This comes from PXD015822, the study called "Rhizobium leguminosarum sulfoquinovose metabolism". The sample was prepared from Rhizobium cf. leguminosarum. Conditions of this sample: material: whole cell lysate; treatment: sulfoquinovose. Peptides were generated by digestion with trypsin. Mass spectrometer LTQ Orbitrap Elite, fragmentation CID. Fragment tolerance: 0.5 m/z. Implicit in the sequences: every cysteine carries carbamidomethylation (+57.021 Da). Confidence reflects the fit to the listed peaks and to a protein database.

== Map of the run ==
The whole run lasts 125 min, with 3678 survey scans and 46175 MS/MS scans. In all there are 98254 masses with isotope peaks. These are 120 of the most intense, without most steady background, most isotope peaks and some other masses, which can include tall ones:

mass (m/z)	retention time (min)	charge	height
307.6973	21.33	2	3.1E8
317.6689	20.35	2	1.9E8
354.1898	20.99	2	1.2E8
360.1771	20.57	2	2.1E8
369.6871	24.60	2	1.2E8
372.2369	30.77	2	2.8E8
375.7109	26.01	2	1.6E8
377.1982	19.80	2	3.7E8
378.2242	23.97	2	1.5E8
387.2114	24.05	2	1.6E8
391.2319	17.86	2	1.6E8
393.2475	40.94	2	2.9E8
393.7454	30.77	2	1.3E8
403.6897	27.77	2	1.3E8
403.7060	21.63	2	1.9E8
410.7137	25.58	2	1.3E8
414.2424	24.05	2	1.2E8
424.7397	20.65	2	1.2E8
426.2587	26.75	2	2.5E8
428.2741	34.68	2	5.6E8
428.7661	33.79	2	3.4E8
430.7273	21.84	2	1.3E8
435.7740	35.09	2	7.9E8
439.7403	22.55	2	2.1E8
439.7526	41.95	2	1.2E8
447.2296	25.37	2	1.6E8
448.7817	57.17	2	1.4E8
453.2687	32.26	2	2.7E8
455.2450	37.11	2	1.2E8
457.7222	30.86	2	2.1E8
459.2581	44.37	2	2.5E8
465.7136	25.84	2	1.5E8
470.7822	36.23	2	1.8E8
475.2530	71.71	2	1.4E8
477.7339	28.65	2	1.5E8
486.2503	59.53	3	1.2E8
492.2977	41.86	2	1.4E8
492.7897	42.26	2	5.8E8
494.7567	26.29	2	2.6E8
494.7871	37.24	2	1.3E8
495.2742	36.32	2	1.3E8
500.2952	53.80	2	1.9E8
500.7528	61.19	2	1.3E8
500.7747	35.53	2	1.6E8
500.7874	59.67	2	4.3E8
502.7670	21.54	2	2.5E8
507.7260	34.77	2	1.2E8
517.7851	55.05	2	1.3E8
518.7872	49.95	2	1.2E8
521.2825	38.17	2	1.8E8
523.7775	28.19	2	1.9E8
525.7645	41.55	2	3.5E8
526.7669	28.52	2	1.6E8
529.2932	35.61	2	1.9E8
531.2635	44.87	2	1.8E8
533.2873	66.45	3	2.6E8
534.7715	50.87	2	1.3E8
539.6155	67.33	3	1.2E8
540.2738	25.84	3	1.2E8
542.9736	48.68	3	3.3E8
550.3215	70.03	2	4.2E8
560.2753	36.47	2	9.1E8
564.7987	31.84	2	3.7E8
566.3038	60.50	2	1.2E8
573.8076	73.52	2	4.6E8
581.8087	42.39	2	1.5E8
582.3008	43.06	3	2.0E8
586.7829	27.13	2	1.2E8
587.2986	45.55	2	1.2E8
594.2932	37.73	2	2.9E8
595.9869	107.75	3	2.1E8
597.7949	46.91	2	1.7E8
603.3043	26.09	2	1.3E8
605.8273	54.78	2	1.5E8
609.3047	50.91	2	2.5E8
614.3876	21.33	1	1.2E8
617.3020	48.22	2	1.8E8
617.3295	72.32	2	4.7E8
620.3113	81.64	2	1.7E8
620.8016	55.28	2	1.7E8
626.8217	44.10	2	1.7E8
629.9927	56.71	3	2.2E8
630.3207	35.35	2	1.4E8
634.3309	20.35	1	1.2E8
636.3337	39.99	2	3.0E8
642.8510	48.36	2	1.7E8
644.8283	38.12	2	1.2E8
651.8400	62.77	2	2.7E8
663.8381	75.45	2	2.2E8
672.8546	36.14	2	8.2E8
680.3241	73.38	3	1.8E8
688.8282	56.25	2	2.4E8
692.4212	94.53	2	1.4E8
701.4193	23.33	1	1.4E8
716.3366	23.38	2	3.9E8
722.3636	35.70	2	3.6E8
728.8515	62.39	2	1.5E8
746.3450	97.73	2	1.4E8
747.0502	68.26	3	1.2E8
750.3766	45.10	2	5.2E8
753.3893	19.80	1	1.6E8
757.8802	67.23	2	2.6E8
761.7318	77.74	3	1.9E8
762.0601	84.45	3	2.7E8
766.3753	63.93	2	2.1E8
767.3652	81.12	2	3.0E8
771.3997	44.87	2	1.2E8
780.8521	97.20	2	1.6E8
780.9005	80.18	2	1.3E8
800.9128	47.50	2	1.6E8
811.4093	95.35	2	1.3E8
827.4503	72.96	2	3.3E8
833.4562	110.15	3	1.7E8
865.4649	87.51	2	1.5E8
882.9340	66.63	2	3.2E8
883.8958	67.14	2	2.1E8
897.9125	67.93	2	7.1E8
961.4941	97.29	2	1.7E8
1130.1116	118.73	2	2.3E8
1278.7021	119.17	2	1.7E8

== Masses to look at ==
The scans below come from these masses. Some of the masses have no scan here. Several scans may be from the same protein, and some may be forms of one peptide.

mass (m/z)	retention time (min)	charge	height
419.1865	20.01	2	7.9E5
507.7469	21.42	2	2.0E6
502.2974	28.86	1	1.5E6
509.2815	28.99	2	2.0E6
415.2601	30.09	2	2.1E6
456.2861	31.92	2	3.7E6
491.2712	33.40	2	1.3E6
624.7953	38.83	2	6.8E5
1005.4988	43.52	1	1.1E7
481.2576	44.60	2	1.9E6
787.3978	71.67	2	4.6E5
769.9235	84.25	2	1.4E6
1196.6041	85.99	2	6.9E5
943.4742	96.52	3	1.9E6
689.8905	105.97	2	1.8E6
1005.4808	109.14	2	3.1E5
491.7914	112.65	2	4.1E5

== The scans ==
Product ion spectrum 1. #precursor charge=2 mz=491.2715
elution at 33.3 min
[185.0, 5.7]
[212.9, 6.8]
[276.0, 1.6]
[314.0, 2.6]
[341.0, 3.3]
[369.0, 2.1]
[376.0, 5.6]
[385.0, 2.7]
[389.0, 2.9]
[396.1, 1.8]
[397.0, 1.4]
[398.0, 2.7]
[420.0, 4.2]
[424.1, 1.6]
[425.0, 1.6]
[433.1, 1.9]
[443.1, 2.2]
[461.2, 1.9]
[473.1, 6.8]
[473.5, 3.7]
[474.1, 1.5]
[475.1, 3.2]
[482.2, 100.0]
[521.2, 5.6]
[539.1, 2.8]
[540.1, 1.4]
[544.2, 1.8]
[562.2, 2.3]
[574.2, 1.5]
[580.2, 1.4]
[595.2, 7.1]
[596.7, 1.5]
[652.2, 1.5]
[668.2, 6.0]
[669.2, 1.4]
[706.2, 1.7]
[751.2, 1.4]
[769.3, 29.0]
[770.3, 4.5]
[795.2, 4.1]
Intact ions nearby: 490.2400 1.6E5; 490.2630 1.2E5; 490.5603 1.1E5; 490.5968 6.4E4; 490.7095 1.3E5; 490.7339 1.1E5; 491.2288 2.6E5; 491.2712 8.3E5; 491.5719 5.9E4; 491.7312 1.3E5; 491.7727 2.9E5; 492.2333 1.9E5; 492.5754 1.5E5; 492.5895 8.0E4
Candidate: VLTFTGSTR
ID confidence: almost certain
Could also be: none found
From: Succinate-semialdehyde dehydrogenase (GR257_28235, A0A7K3VQ73, Rhizobium leguminosarum)
Peak annotations: 420.0 [y4]; 521.2 [y5]; 668.2 [y6]; 769.3 [y7]; 385.0 [y7++]; 212.9 [b2]; 314.0 [b3]; 461.2 [b4]; 562.2 [b5]; 443.1 [b4-H2O]; 185.0 [a2]; 482.2 [prec-H2O++]; 669.2 [y6 iso1]; 770.3 [y7 iso1]

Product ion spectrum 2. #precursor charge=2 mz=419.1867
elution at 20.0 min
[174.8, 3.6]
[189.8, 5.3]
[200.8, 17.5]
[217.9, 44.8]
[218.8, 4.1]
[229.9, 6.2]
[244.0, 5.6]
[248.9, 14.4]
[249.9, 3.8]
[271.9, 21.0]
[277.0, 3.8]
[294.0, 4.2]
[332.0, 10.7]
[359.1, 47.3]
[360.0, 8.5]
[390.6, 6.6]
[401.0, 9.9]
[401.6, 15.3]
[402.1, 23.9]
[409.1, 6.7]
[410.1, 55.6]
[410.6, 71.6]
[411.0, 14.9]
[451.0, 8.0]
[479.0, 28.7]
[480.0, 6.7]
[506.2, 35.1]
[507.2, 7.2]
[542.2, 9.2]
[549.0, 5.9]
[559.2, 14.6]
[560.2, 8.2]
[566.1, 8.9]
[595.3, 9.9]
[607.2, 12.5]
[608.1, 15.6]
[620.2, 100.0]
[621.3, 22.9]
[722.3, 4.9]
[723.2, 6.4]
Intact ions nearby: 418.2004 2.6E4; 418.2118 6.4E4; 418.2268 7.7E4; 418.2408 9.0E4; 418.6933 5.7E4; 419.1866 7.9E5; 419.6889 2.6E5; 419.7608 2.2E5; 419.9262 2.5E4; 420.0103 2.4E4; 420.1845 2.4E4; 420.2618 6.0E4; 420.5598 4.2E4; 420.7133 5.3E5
Candidate: GCNFSPR
ID confidence: almost certain
Could also be: none found
From: Oligopeptide transport system ATP-binding protein (GGE16_003154, A0AAE2ML28, Rhizobium leguminosarum)
Peak annotations: 271.9 [y2]; 359.1 [y3]; 506.2 [y4]; 620.2 [y5]; 390.6 [y6++]; 217.9 [b2]; 332.0 [b3]; 479.0 [b4]; 566.1 [b5]; 549.0 [b5-NH3]; 189.8 [a2]; 451.0 [a4]; 410.6 [prec-H2O++]; 360.0 [y3 iso1]; 480.0 [b4 iso1]; 507.2 [y4 iso1]; 621.3 [y5 iso1]

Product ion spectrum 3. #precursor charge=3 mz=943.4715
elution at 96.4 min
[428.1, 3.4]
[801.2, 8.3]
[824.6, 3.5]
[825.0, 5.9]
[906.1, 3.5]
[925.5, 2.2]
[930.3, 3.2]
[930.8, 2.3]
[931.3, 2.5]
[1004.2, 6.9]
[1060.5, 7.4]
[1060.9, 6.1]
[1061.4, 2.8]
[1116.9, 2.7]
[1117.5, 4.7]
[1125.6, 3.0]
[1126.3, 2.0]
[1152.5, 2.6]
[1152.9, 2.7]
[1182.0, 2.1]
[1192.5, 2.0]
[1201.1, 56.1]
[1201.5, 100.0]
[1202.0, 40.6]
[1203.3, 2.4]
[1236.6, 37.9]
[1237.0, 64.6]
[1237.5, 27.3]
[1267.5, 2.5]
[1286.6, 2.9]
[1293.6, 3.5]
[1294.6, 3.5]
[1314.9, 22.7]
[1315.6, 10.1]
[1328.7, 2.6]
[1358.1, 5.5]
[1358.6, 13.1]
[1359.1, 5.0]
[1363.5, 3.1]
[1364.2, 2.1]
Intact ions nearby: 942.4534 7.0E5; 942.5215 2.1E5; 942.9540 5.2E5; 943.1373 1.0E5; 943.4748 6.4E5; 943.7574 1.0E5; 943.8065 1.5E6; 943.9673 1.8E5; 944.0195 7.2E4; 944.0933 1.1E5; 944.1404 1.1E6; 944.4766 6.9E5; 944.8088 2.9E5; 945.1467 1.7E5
Candidate: ISGVAPALIFTAEDDPLHDETIGYGAR
ID confidence: about even
Could also be: LSGVAPALLFTAEDDPLHDETLGYGAR - about even
These differ only by I and L, which have the same mass.
From: Esterase (A4A59_02775, A0A154IGK3, Rhizobium leguminosarum)
Peak annotations, assuming the first: 1328.7 [y12]; 1004.2 [y18++]; 1060.5 [y19++]; 1116.9 [y20++]; 1152.9 [y21++]; 1201.5 [y22++]; 801.2 [y22+++]; 1237.0 [y23++]; 1314.9 [y25++]; 1358.6 [y26++]; 428.1 [b5]

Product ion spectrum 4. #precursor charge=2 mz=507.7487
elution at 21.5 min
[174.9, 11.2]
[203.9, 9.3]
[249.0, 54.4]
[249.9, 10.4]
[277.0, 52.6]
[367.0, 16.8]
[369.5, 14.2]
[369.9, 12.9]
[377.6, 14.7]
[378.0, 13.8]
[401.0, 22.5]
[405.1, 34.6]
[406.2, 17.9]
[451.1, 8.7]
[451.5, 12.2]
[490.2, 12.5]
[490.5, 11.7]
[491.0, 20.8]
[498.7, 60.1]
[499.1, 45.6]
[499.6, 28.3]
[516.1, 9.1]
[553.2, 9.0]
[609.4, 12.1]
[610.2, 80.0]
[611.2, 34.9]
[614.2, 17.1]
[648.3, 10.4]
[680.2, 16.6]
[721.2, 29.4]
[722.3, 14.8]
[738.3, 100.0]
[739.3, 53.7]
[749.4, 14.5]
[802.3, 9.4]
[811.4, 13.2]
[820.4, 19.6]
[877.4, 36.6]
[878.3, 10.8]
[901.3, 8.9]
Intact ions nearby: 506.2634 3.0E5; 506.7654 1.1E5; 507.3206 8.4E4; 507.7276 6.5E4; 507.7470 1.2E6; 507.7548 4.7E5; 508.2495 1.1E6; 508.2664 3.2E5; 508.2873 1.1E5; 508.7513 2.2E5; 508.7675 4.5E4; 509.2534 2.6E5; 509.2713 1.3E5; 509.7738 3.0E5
Candidate: IYQGADYGK
ID confidence: almost certain
Could also be: none found
From: Esterase (A4A59_02775, A0A154IGK3, Rhizobium leguminosarum)
Peak annotations: 203.9 [y2]; 367.0 [y3]; 553.2 [y5]; 610.2 [y6]; 738.3 [y7]; 369.9 [y7++]; 901.3 [y8]; 451.1 [y8++]; 277.0 [b2]; 405.1 [b3]; 648.3 [b6]; 811.4 [b7]; 721.2 [y7-NH3]; 516.1 [b5-NH3]; 249.0 [a2]; 498.7 [prec-H2O++]; 611.2 [y6 iso1]; 722.3 [y7-NH3 iso1]; 739.3 [y7 iso1]

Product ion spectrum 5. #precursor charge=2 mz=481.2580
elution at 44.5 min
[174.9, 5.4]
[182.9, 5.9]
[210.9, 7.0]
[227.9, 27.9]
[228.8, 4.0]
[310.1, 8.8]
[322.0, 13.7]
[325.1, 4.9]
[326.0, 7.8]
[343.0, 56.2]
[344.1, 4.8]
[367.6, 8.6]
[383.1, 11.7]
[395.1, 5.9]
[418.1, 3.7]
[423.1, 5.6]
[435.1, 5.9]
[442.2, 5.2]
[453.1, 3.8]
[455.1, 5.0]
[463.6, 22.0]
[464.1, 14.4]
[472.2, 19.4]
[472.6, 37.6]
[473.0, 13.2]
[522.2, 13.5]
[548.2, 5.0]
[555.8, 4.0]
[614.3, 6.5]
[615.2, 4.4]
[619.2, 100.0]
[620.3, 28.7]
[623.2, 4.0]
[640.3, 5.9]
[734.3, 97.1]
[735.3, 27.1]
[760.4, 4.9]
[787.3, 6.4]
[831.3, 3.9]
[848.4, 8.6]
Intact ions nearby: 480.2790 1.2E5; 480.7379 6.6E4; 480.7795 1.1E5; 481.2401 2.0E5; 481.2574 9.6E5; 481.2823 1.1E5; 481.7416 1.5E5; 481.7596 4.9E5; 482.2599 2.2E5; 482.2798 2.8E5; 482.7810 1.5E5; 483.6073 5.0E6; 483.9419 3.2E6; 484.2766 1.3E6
Candidate: LNDPSLFR
ID confidence: almost certain
Could also be: none found
From: Succinate-semialdehyde dehydrogenase (GR257_28235, A0A7K3VQ73, Rhizobium leguminosarum)
Peak annotations: 322.0 [y2]; 435.1 [y3]; 522.2 [y4]; 619.2 [y5]; 310.1 [y5++]; 734.3 [y6]; 367.6 [y6++]; 848.4 [y7]; 227.9 [b2]; 343.0 [b3]; 640.3 [b6]; 787.3 [b7]; 418.1 [y3-NH3]; 831.3 [y7-NH3]; 210.9 [b2-NH3]; 325.1 [b3-H2O]; 326.0 [b3-NH3]; 423.1 [b4-NH3]; 623.2 [b6-NH3]; 472.6 [prec-H2O++]; 620.3 [y5 iso1]; 735.3 [y6 iso1]

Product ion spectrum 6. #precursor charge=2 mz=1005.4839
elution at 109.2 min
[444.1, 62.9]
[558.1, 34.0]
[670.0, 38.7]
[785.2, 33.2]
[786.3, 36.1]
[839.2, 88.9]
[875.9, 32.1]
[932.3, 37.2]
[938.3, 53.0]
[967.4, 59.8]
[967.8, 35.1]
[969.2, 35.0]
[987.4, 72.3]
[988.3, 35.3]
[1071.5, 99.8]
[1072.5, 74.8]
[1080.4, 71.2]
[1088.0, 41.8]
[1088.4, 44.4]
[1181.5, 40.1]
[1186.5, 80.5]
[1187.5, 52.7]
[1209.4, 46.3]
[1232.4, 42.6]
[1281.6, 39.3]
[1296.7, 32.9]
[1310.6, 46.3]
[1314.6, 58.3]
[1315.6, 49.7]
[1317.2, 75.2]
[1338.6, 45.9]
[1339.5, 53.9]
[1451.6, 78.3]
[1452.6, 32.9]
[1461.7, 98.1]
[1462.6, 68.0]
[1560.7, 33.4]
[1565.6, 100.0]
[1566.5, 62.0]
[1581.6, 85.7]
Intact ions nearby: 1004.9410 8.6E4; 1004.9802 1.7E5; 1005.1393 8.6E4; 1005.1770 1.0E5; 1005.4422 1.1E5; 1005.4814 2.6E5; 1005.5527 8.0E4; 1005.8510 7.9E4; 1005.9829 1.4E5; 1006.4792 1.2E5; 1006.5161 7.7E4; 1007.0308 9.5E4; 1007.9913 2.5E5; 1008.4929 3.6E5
Candidate: DMAMVFQDPMTALNPSLK isolated at M+1
ID confidence: highly likely
Could also be: none found
From: Oligopeptide transport system ATP-binding protein (GGE16_003154, A0AAE2ML28, Rhizobium leguminosarum)
Peak annotations: 444.1 [y4]; 558.1 [y5]; 1071.5 [y10]; 1186.5 [y11]; 1314.6 [y12]; 1461.7 [y13]; 1560.7 [y14]; 938.3 [b8]; 1338.6 [b12]; 1451.6 [b13]; 1565.6 [b14]; 1072.5 [y10 iso1]; 1187.5 [y11 iso1]; 1315.6 [y12 iso1]; 1452.6 [b13 iso1]; 1462.6 [y13 iso1]; 1566.5 [b14 iso1]

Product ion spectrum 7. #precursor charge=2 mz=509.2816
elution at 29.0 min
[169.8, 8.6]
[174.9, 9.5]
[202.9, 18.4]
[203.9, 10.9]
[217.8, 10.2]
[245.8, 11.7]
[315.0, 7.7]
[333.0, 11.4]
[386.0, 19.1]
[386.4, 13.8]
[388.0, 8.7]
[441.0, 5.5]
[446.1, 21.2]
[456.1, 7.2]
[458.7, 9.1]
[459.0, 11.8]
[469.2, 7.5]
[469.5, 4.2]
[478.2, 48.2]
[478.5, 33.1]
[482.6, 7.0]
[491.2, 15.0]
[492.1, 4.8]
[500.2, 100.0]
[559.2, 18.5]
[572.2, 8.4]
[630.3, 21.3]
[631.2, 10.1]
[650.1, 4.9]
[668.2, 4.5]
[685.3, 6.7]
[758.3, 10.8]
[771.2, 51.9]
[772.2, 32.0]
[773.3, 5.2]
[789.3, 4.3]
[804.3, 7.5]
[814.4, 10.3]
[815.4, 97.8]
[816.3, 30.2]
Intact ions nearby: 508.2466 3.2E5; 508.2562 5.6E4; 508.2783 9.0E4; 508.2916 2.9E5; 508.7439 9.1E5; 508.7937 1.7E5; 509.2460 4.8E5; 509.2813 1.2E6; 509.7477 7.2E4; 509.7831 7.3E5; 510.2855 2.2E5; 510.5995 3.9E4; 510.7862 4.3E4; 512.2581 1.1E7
Candidate: TTGQALLEGK
ID confidence: almost certain
Could also be: none found
From: Oligopeptide transport system ATP-binding protein (GGE16_003154, A0AAE2ML28, Rhizobium leguminosarum)
Peak annotations: 333.0 [y3]; 446.1 [y4]; 559.2 [y5]; 630.3 [y6]; 758.3 [y7]; 815.4 [y8]; 458.7 [y9++]; 202.9 [b2]; 388.0 [b4]; 459.0 [b5]; 572.2 [b6]; 685.3 [b7]; 814.4 [b8]; 315.0 [y3-H2O]; 441.0 [b5-H2O]; 668.2 [b7-NH3]; 174.9 [a2]; 500.2 [prec-H2O++]; 631.2 [y6 iso1]; 816.3 [y8 iso1]

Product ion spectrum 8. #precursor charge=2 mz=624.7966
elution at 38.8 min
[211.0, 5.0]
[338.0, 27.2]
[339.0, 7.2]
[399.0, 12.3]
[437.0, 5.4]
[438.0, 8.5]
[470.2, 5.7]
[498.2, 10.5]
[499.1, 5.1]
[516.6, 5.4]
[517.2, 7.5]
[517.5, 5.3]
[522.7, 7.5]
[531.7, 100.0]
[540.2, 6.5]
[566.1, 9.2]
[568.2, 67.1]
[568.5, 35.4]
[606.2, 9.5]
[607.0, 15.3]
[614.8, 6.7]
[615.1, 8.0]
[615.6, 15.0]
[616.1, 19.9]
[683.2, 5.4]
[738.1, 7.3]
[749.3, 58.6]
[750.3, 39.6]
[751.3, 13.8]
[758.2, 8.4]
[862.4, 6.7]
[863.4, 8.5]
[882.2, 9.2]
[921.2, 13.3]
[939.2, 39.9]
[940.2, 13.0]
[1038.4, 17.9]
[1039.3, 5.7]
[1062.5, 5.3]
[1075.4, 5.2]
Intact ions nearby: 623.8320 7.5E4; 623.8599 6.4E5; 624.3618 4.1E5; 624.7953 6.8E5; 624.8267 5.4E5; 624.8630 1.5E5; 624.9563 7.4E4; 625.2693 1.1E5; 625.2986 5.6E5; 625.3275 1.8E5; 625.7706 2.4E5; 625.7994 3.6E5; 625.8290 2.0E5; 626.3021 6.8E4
Candidate: LPVGGSGDEFDR
ID confidence: almost certain
Could also be: none found
From: histidine kinase (B5P46_09965, A0A4Q1UAQ1, Rhizobium leguminosarum)
Peak annotations: 437.0 [y3]; 566.1 [y4]; 738.1 [y6]; 882.2 [y8]; 939.2 [y9]; 470.2 [y9++]; 1038.4 [y10]; 568.5 [y11++]; 211.0 [b2]; 568.2 [b7]; 683.2 [b8]; 921.2 [y9-H2O]; 540.2 [a7]; 615.6 [prec-H2O++]; 940.2 [y9 iso1]; 1039.3 [y10 iso1]

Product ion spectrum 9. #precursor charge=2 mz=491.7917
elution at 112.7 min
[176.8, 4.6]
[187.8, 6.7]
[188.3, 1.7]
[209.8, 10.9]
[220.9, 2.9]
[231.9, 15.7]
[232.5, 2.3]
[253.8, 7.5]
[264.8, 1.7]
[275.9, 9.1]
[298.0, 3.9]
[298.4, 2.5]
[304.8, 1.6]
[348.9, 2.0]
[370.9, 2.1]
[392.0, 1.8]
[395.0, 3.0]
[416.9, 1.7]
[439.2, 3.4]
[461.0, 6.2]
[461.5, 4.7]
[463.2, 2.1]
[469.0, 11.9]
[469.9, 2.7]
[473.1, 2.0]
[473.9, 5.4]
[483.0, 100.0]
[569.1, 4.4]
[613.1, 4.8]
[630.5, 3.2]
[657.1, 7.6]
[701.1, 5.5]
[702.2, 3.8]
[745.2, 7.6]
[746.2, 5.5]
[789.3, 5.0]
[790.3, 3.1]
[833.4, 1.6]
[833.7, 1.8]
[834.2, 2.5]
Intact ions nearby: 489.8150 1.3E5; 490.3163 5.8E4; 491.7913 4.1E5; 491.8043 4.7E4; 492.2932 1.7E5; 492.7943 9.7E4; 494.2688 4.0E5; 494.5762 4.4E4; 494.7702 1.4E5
Candidate: unknown

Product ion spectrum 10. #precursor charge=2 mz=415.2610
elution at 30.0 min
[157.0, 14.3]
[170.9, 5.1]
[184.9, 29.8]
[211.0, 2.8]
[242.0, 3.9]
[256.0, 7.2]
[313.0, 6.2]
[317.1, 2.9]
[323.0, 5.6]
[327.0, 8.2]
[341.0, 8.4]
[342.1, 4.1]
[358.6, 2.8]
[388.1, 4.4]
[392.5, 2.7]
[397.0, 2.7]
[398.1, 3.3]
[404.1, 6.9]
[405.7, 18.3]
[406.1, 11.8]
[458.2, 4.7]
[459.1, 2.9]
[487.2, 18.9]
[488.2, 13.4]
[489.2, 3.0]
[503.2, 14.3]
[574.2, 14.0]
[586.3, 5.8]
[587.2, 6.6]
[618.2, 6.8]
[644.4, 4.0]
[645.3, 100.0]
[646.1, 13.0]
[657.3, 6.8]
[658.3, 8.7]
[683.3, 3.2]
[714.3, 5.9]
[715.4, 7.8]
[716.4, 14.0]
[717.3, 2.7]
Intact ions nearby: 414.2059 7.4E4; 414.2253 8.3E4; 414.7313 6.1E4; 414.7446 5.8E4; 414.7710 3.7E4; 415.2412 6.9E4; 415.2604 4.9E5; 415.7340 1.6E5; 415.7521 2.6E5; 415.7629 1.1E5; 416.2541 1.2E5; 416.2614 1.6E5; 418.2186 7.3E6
Candidate: LAAAVSGLK
ID confidence: almost certain
Could also be: none found
From: Succinate-semialdehyde dehydrogenase (GR257_28235, A0A7K3VQ73, Rhizobium leguminosarum)
Peak annotations: 317.1 [y3]; 404.1 [y4]; 503.2 [y5]; 574.2 [y6]; 645.3 [y7]; 716.4 [y8]; 358.6 [y8++]; 184.9 [b2]; 256.0 [b3]; 327.0 [b4]; 683.3 [b8]; 242.0 [y2-H2O]; 157.0 [a2]; 406.1 [prec-H2O++]; 717.3 [y8 iso1]

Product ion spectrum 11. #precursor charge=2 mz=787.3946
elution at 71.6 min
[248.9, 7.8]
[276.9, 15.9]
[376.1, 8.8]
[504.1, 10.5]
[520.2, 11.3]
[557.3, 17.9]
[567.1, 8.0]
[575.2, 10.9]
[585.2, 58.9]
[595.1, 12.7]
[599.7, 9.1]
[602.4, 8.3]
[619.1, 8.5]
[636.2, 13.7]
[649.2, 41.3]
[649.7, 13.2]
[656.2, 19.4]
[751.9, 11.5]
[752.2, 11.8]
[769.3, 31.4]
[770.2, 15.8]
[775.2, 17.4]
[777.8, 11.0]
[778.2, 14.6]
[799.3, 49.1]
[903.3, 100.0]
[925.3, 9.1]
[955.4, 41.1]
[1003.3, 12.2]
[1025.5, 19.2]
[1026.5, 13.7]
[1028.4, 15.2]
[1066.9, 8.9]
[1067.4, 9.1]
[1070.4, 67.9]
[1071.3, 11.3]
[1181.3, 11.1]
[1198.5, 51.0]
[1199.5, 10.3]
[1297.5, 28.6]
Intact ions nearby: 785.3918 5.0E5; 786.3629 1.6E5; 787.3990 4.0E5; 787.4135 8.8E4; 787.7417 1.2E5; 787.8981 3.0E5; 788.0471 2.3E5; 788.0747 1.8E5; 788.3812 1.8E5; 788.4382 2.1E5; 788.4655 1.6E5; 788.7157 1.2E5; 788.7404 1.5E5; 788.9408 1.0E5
Candidate: LYVQDGVYEAFAAK
ID confidence: almost certain
Could also be: none found
From: Succinate-semialdehyde dehydrogenase (GR257_28235, A0A7K3VQ73, Rhizobium leguminosarum)
Peak annotations: 636.2 [y6]; 799.3 [y7]; 955.4 [y9]; 1070.4 [y10]; 1198.5 [y11]; 599.7 [y11++]; 1297.5 [y12]; 649.2 [y12++]; 376.1 [b3]; 504.1 [b4]; 619.1 [b5]; 775.2 [b7]; 1067.4 [b9]; 248.9 [a2]; 778.2 [prec-H2O++]; 1071.3 [y10 iso1]; 1199.5 [y11 iso1]

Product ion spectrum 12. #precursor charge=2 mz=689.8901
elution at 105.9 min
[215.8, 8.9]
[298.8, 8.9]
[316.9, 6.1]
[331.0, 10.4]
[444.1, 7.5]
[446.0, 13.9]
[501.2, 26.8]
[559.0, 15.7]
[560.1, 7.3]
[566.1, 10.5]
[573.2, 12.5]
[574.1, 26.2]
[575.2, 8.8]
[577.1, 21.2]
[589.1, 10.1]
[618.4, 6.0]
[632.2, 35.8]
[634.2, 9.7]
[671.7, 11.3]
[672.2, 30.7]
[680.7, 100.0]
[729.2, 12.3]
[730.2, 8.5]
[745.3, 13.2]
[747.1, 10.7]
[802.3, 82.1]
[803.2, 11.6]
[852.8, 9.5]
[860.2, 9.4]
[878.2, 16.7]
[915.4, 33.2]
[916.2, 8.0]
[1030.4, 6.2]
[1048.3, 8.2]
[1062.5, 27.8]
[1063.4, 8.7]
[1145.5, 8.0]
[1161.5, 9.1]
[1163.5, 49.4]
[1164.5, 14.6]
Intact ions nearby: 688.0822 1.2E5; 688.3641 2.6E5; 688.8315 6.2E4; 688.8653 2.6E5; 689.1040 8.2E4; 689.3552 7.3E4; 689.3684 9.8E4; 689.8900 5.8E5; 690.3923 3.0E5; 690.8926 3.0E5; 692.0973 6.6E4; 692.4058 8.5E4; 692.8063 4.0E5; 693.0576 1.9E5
Candidate: SQTFLGIMGLLAK
ID confidence: almost certain
Could also be: none found
From: Oligopeptide transport system ATP-binding protein (GGE16_003154, A0AAE2ML28, Rhizobium leguminosarum)
Peak annotations: 331.0 [y3]; 444.1 [y4]; 501.2 [y5]; 632.2 [y6]; 745.3 [y7]; 802.3 [y8]; 915.4 [y9]; 1062.5 [y10]; 1163.5 [y11]; 215.8 [b2]; 577.1 [b5]; 634.2 [b6]; 747.1 [b7]; 878.2 [b8]; 1048.3 [b10]; 1161.5 [b11]; 1145.5 [y11-H2O]; 573.2 [y11-H2O++]; 298.8 [b3-H2O]; 446.0 [b4-H2O]; 559.0 [b5-H2O]; 729.2 [b7-H2O]; 860.2 [b8-H2O]; 1030.4 [b10-H2O]; 680.7 [prec-H2O++]; 803.2 [y8 iso1]; 916.2 [y9 iso1]; 1063.4 [y10 iso1]; 1164.5 [y11 iso1]

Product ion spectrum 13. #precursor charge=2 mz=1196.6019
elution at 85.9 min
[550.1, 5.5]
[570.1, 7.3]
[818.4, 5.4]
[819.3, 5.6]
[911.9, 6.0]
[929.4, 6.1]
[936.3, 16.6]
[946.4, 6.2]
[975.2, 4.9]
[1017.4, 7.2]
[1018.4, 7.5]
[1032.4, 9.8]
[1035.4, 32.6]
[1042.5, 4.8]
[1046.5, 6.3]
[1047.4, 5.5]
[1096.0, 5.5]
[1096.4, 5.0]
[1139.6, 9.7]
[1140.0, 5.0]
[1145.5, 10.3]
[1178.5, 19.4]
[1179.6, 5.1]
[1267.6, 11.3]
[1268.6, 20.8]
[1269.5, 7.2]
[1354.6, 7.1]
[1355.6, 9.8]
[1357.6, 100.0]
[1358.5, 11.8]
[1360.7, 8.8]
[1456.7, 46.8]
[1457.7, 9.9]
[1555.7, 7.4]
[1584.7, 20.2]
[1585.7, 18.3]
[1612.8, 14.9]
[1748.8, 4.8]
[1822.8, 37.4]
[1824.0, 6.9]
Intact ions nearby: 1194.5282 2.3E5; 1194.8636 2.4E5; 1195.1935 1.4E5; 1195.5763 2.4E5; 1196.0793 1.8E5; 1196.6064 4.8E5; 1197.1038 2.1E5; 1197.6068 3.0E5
Candidate: NPATGEPLGVVPDLGAAETEDAIR
ID confidence: highly likely
Could also be: none found
From: Succinate-semialdehyde dehydrogenase (GR257_28235, A0A7K3VQ73, Rhizobium leguminosarum)
Peak annotations: 1032.4 [y10]; 1145.5 [y11]; 1357.6 [y13]; 1456.7 [y14]; 1555.7 [y15]; 1612.8 [y16]; 1822.8 [y18]; 911.9 [y18++]; 1139.6 [y23++]; 570.1 [b6]; 936.3 [b10]; 1035.4 [b11]; 1360.7 [b14]; 1046.5 [y21-H2O++]; 819.3 [b9-H2O]; 1017.4 [b11-H2O]; 1018.4 [b11-NH3]; 1358.5 [y13 iso1]; 1457.7 [y14 iso1]; 1824.0 [y18 iso1]

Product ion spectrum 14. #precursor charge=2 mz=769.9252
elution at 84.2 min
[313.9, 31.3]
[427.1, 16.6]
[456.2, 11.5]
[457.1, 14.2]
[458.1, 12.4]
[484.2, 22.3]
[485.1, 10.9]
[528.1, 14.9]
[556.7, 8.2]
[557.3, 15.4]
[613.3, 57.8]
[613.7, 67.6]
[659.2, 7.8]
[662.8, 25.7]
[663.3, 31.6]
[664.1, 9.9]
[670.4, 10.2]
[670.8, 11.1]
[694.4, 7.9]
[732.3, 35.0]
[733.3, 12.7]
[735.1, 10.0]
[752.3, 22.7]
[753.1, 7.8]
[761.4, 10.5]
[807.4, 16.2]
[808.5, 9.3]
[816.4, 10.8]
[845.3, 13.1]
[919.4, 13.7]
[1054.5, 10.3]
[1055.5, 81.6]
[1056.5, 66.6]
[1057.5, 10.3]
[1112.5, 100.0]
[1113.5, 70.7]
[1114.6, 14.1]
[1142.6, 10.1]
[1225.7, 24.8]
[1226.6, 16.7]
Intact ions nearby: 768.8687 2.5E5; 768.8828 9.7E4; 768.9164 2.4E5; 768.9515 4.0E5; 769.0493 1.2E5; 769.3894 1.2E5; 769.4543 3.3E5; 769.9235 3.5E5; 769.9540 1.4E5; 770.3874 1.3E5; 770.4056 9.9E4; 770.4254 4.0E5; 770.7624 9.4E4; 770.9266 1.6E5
Candidate: DVVLGPLIDDNAVAK
ID confidence: highly likely
Could also be: none found
From: Succinate-semialdehyde dehydrogenase (GR257_28235, A0A7K3VQ73, Rhizobium leguminosarum)
Peak annotations: 732.3 [y7]; 845.3 [y8]; 1055.5 [y10]; 528.1 [y10++]; 1112.5 [y11]; 557.3 [y11++]; 1225.7 [y12]; 613.7 [y12++]; 663.3 [y13++]; 313.9 [b3]; 427.1 [b4]; 484.2 [b5]; 694.4 [b7]; 807.4 [b8]; 456.2 [a5]; 733.3 [y7 iso1]; 808.5 [b8 iso1]; 1056.5 [y10 iso1]; 1113.5 [y11 iso1]; 1226.6 [y12 iso1]

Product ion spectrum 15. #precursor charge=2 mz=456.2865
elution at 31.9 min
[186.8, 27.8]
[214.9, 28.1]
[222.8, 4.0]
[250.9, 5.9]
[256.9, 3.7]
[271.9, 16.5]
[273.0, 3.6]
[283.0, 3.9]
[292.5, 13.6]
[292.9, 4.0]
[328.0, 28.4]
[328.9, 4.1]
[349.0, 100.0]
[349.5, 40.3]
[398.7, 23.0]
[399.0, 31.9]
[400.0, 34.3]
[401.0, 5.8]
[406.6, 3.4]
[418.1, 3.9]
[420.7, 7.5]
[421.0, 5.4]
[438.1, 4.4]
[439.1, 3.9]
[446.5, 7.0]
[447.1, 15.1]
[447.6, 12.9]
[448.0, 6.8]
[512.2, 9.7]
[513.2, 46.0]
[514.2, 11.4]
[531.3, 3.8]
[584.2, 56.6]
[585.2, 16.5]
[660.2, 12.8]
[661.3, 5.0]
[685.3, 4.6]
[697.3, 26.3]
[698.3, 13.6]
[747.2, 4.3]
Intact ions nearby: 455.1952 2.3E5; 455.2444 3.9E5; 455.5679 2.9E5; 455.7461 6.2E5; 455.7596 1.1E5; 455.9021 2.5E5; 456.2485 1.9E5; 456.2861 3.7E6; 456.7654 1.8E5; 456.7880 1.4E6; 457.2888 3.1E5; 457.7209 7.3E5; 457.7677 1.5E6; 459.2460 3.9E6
Candidate: DVLALKPR
ID confidence: almost certain
Could also be: none found
From: Oligopeptide transport system ATP-binding protein (GGE16_003154, A0AAE2ML28, Rhizobium leguminosarum)
Peak annotations: 271.9 [y2]; 400.0 [y3]; 513.2 [y4]; 584.2 [y5]; 292.5 [y5++]; 697.3 [y6]; 349.0 [y6++]; 398.7 [y7++]; 214.9 [b2]; 328.0 [b3]; 399.0 [b4]; 512.2 [b5]; 186.8 [a2]; 447.1 [prec-H2O++]; 401.0 [y3 iso1]; 514.2 [y4 iso1]; 585.2 [y5 iso1]; 698.3 [y6 iso1]

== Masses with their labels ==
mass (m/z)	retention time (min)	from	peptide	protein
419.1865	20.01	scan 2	GCNFSPR	Oligopeptide transport system ATP-binding protein (A0AAE2ML28)
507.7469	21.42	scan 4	IYQGADYGK	Esterase (A0A154IGK3)
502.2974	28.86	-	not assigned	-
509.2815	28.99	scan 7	TTGQALLEGK	Oligopeptide transport system ATP-binding protein (A0AAE2ML28)
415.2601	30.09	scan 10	LAAAVSGLK	Succinate-semialdehyde dehydrogenase (A0A7K3VQ73)
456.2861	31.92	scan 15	DVLALKPR	Oligopeptide transport system ATP-binding protein (A0AAE2ML28)
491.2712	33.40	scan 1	VLTFTGSTR	Succinate-semialdehyde dehydrogenase (A0A7K3VQ73)
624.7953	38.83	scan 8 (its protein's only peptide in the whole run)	LPVGGSGDEFDR	histidine kinase (A0A4Q1UAQ1) (rests on one peptide)
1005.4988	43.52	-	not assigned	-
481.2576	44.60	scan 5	LNDPSLFR	Succinate-semialdehyde dehydrogenase (A0A7K3VQ73)
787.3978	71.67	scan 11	LYVQDGVYEAFAAK	Succinate-semialdehyde dehydrogenase (A0A7K3VQ73)
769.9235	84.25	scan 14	DVVLGPLIDDNAVAK	Succinate-semialdehyde dehydrogenase (A0A7K3VQ73)
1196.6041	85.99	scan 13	NPATGEPLGVVPDLGAAETEDAIR	Succinate-semialdehyde dehydrogenase (A0A7K3VQ73)
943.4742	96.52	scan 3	ISGVAPALIFTAEDDPLHDETIGYGAR (I or L uncertain)	Esterase (A0A154IGK3)
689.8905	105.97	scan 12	SQTFLGIMGLLAK	Oligopeptide transport system ATP-binding protein (A0AAE2ML28)
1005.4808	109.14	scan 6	DMAMVFQDPMTALNPSLK isolated at M+1	Oligopeptide transport system ATP-binding protein (A0AAE2ML28)
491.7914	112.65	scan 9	not assigned	-

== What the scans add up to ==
- Scans 1, 5, 10, 11, 13 and 14: 6 peptides of Succinate-semialdehyde dehydrogenase (GR257_28235, A0A7K3VQ73, Rhizobium leguminosarum). These scans cover residues 3-10, 32-55, 228-236, 295-317 and 325-339 of its 484 residues.
- Scans 2, 6, 7, 12 and 15: 5 peptides of Oligopeptide transport system ATP-binding protein (GGE16_003154, A0AAE2ML28, Rhizobium leguminosarum). These scans cover residues 54-66, 70-87, 96-113 and 289-295 of its 335 residues.
- Scans 3 and 4: 2 peptides of Esterase (A4A59_02775, A0A154IGK3, Rhizobium leguminosarum). These scans cover residues 22-30 and 189-215 of its 270 residues.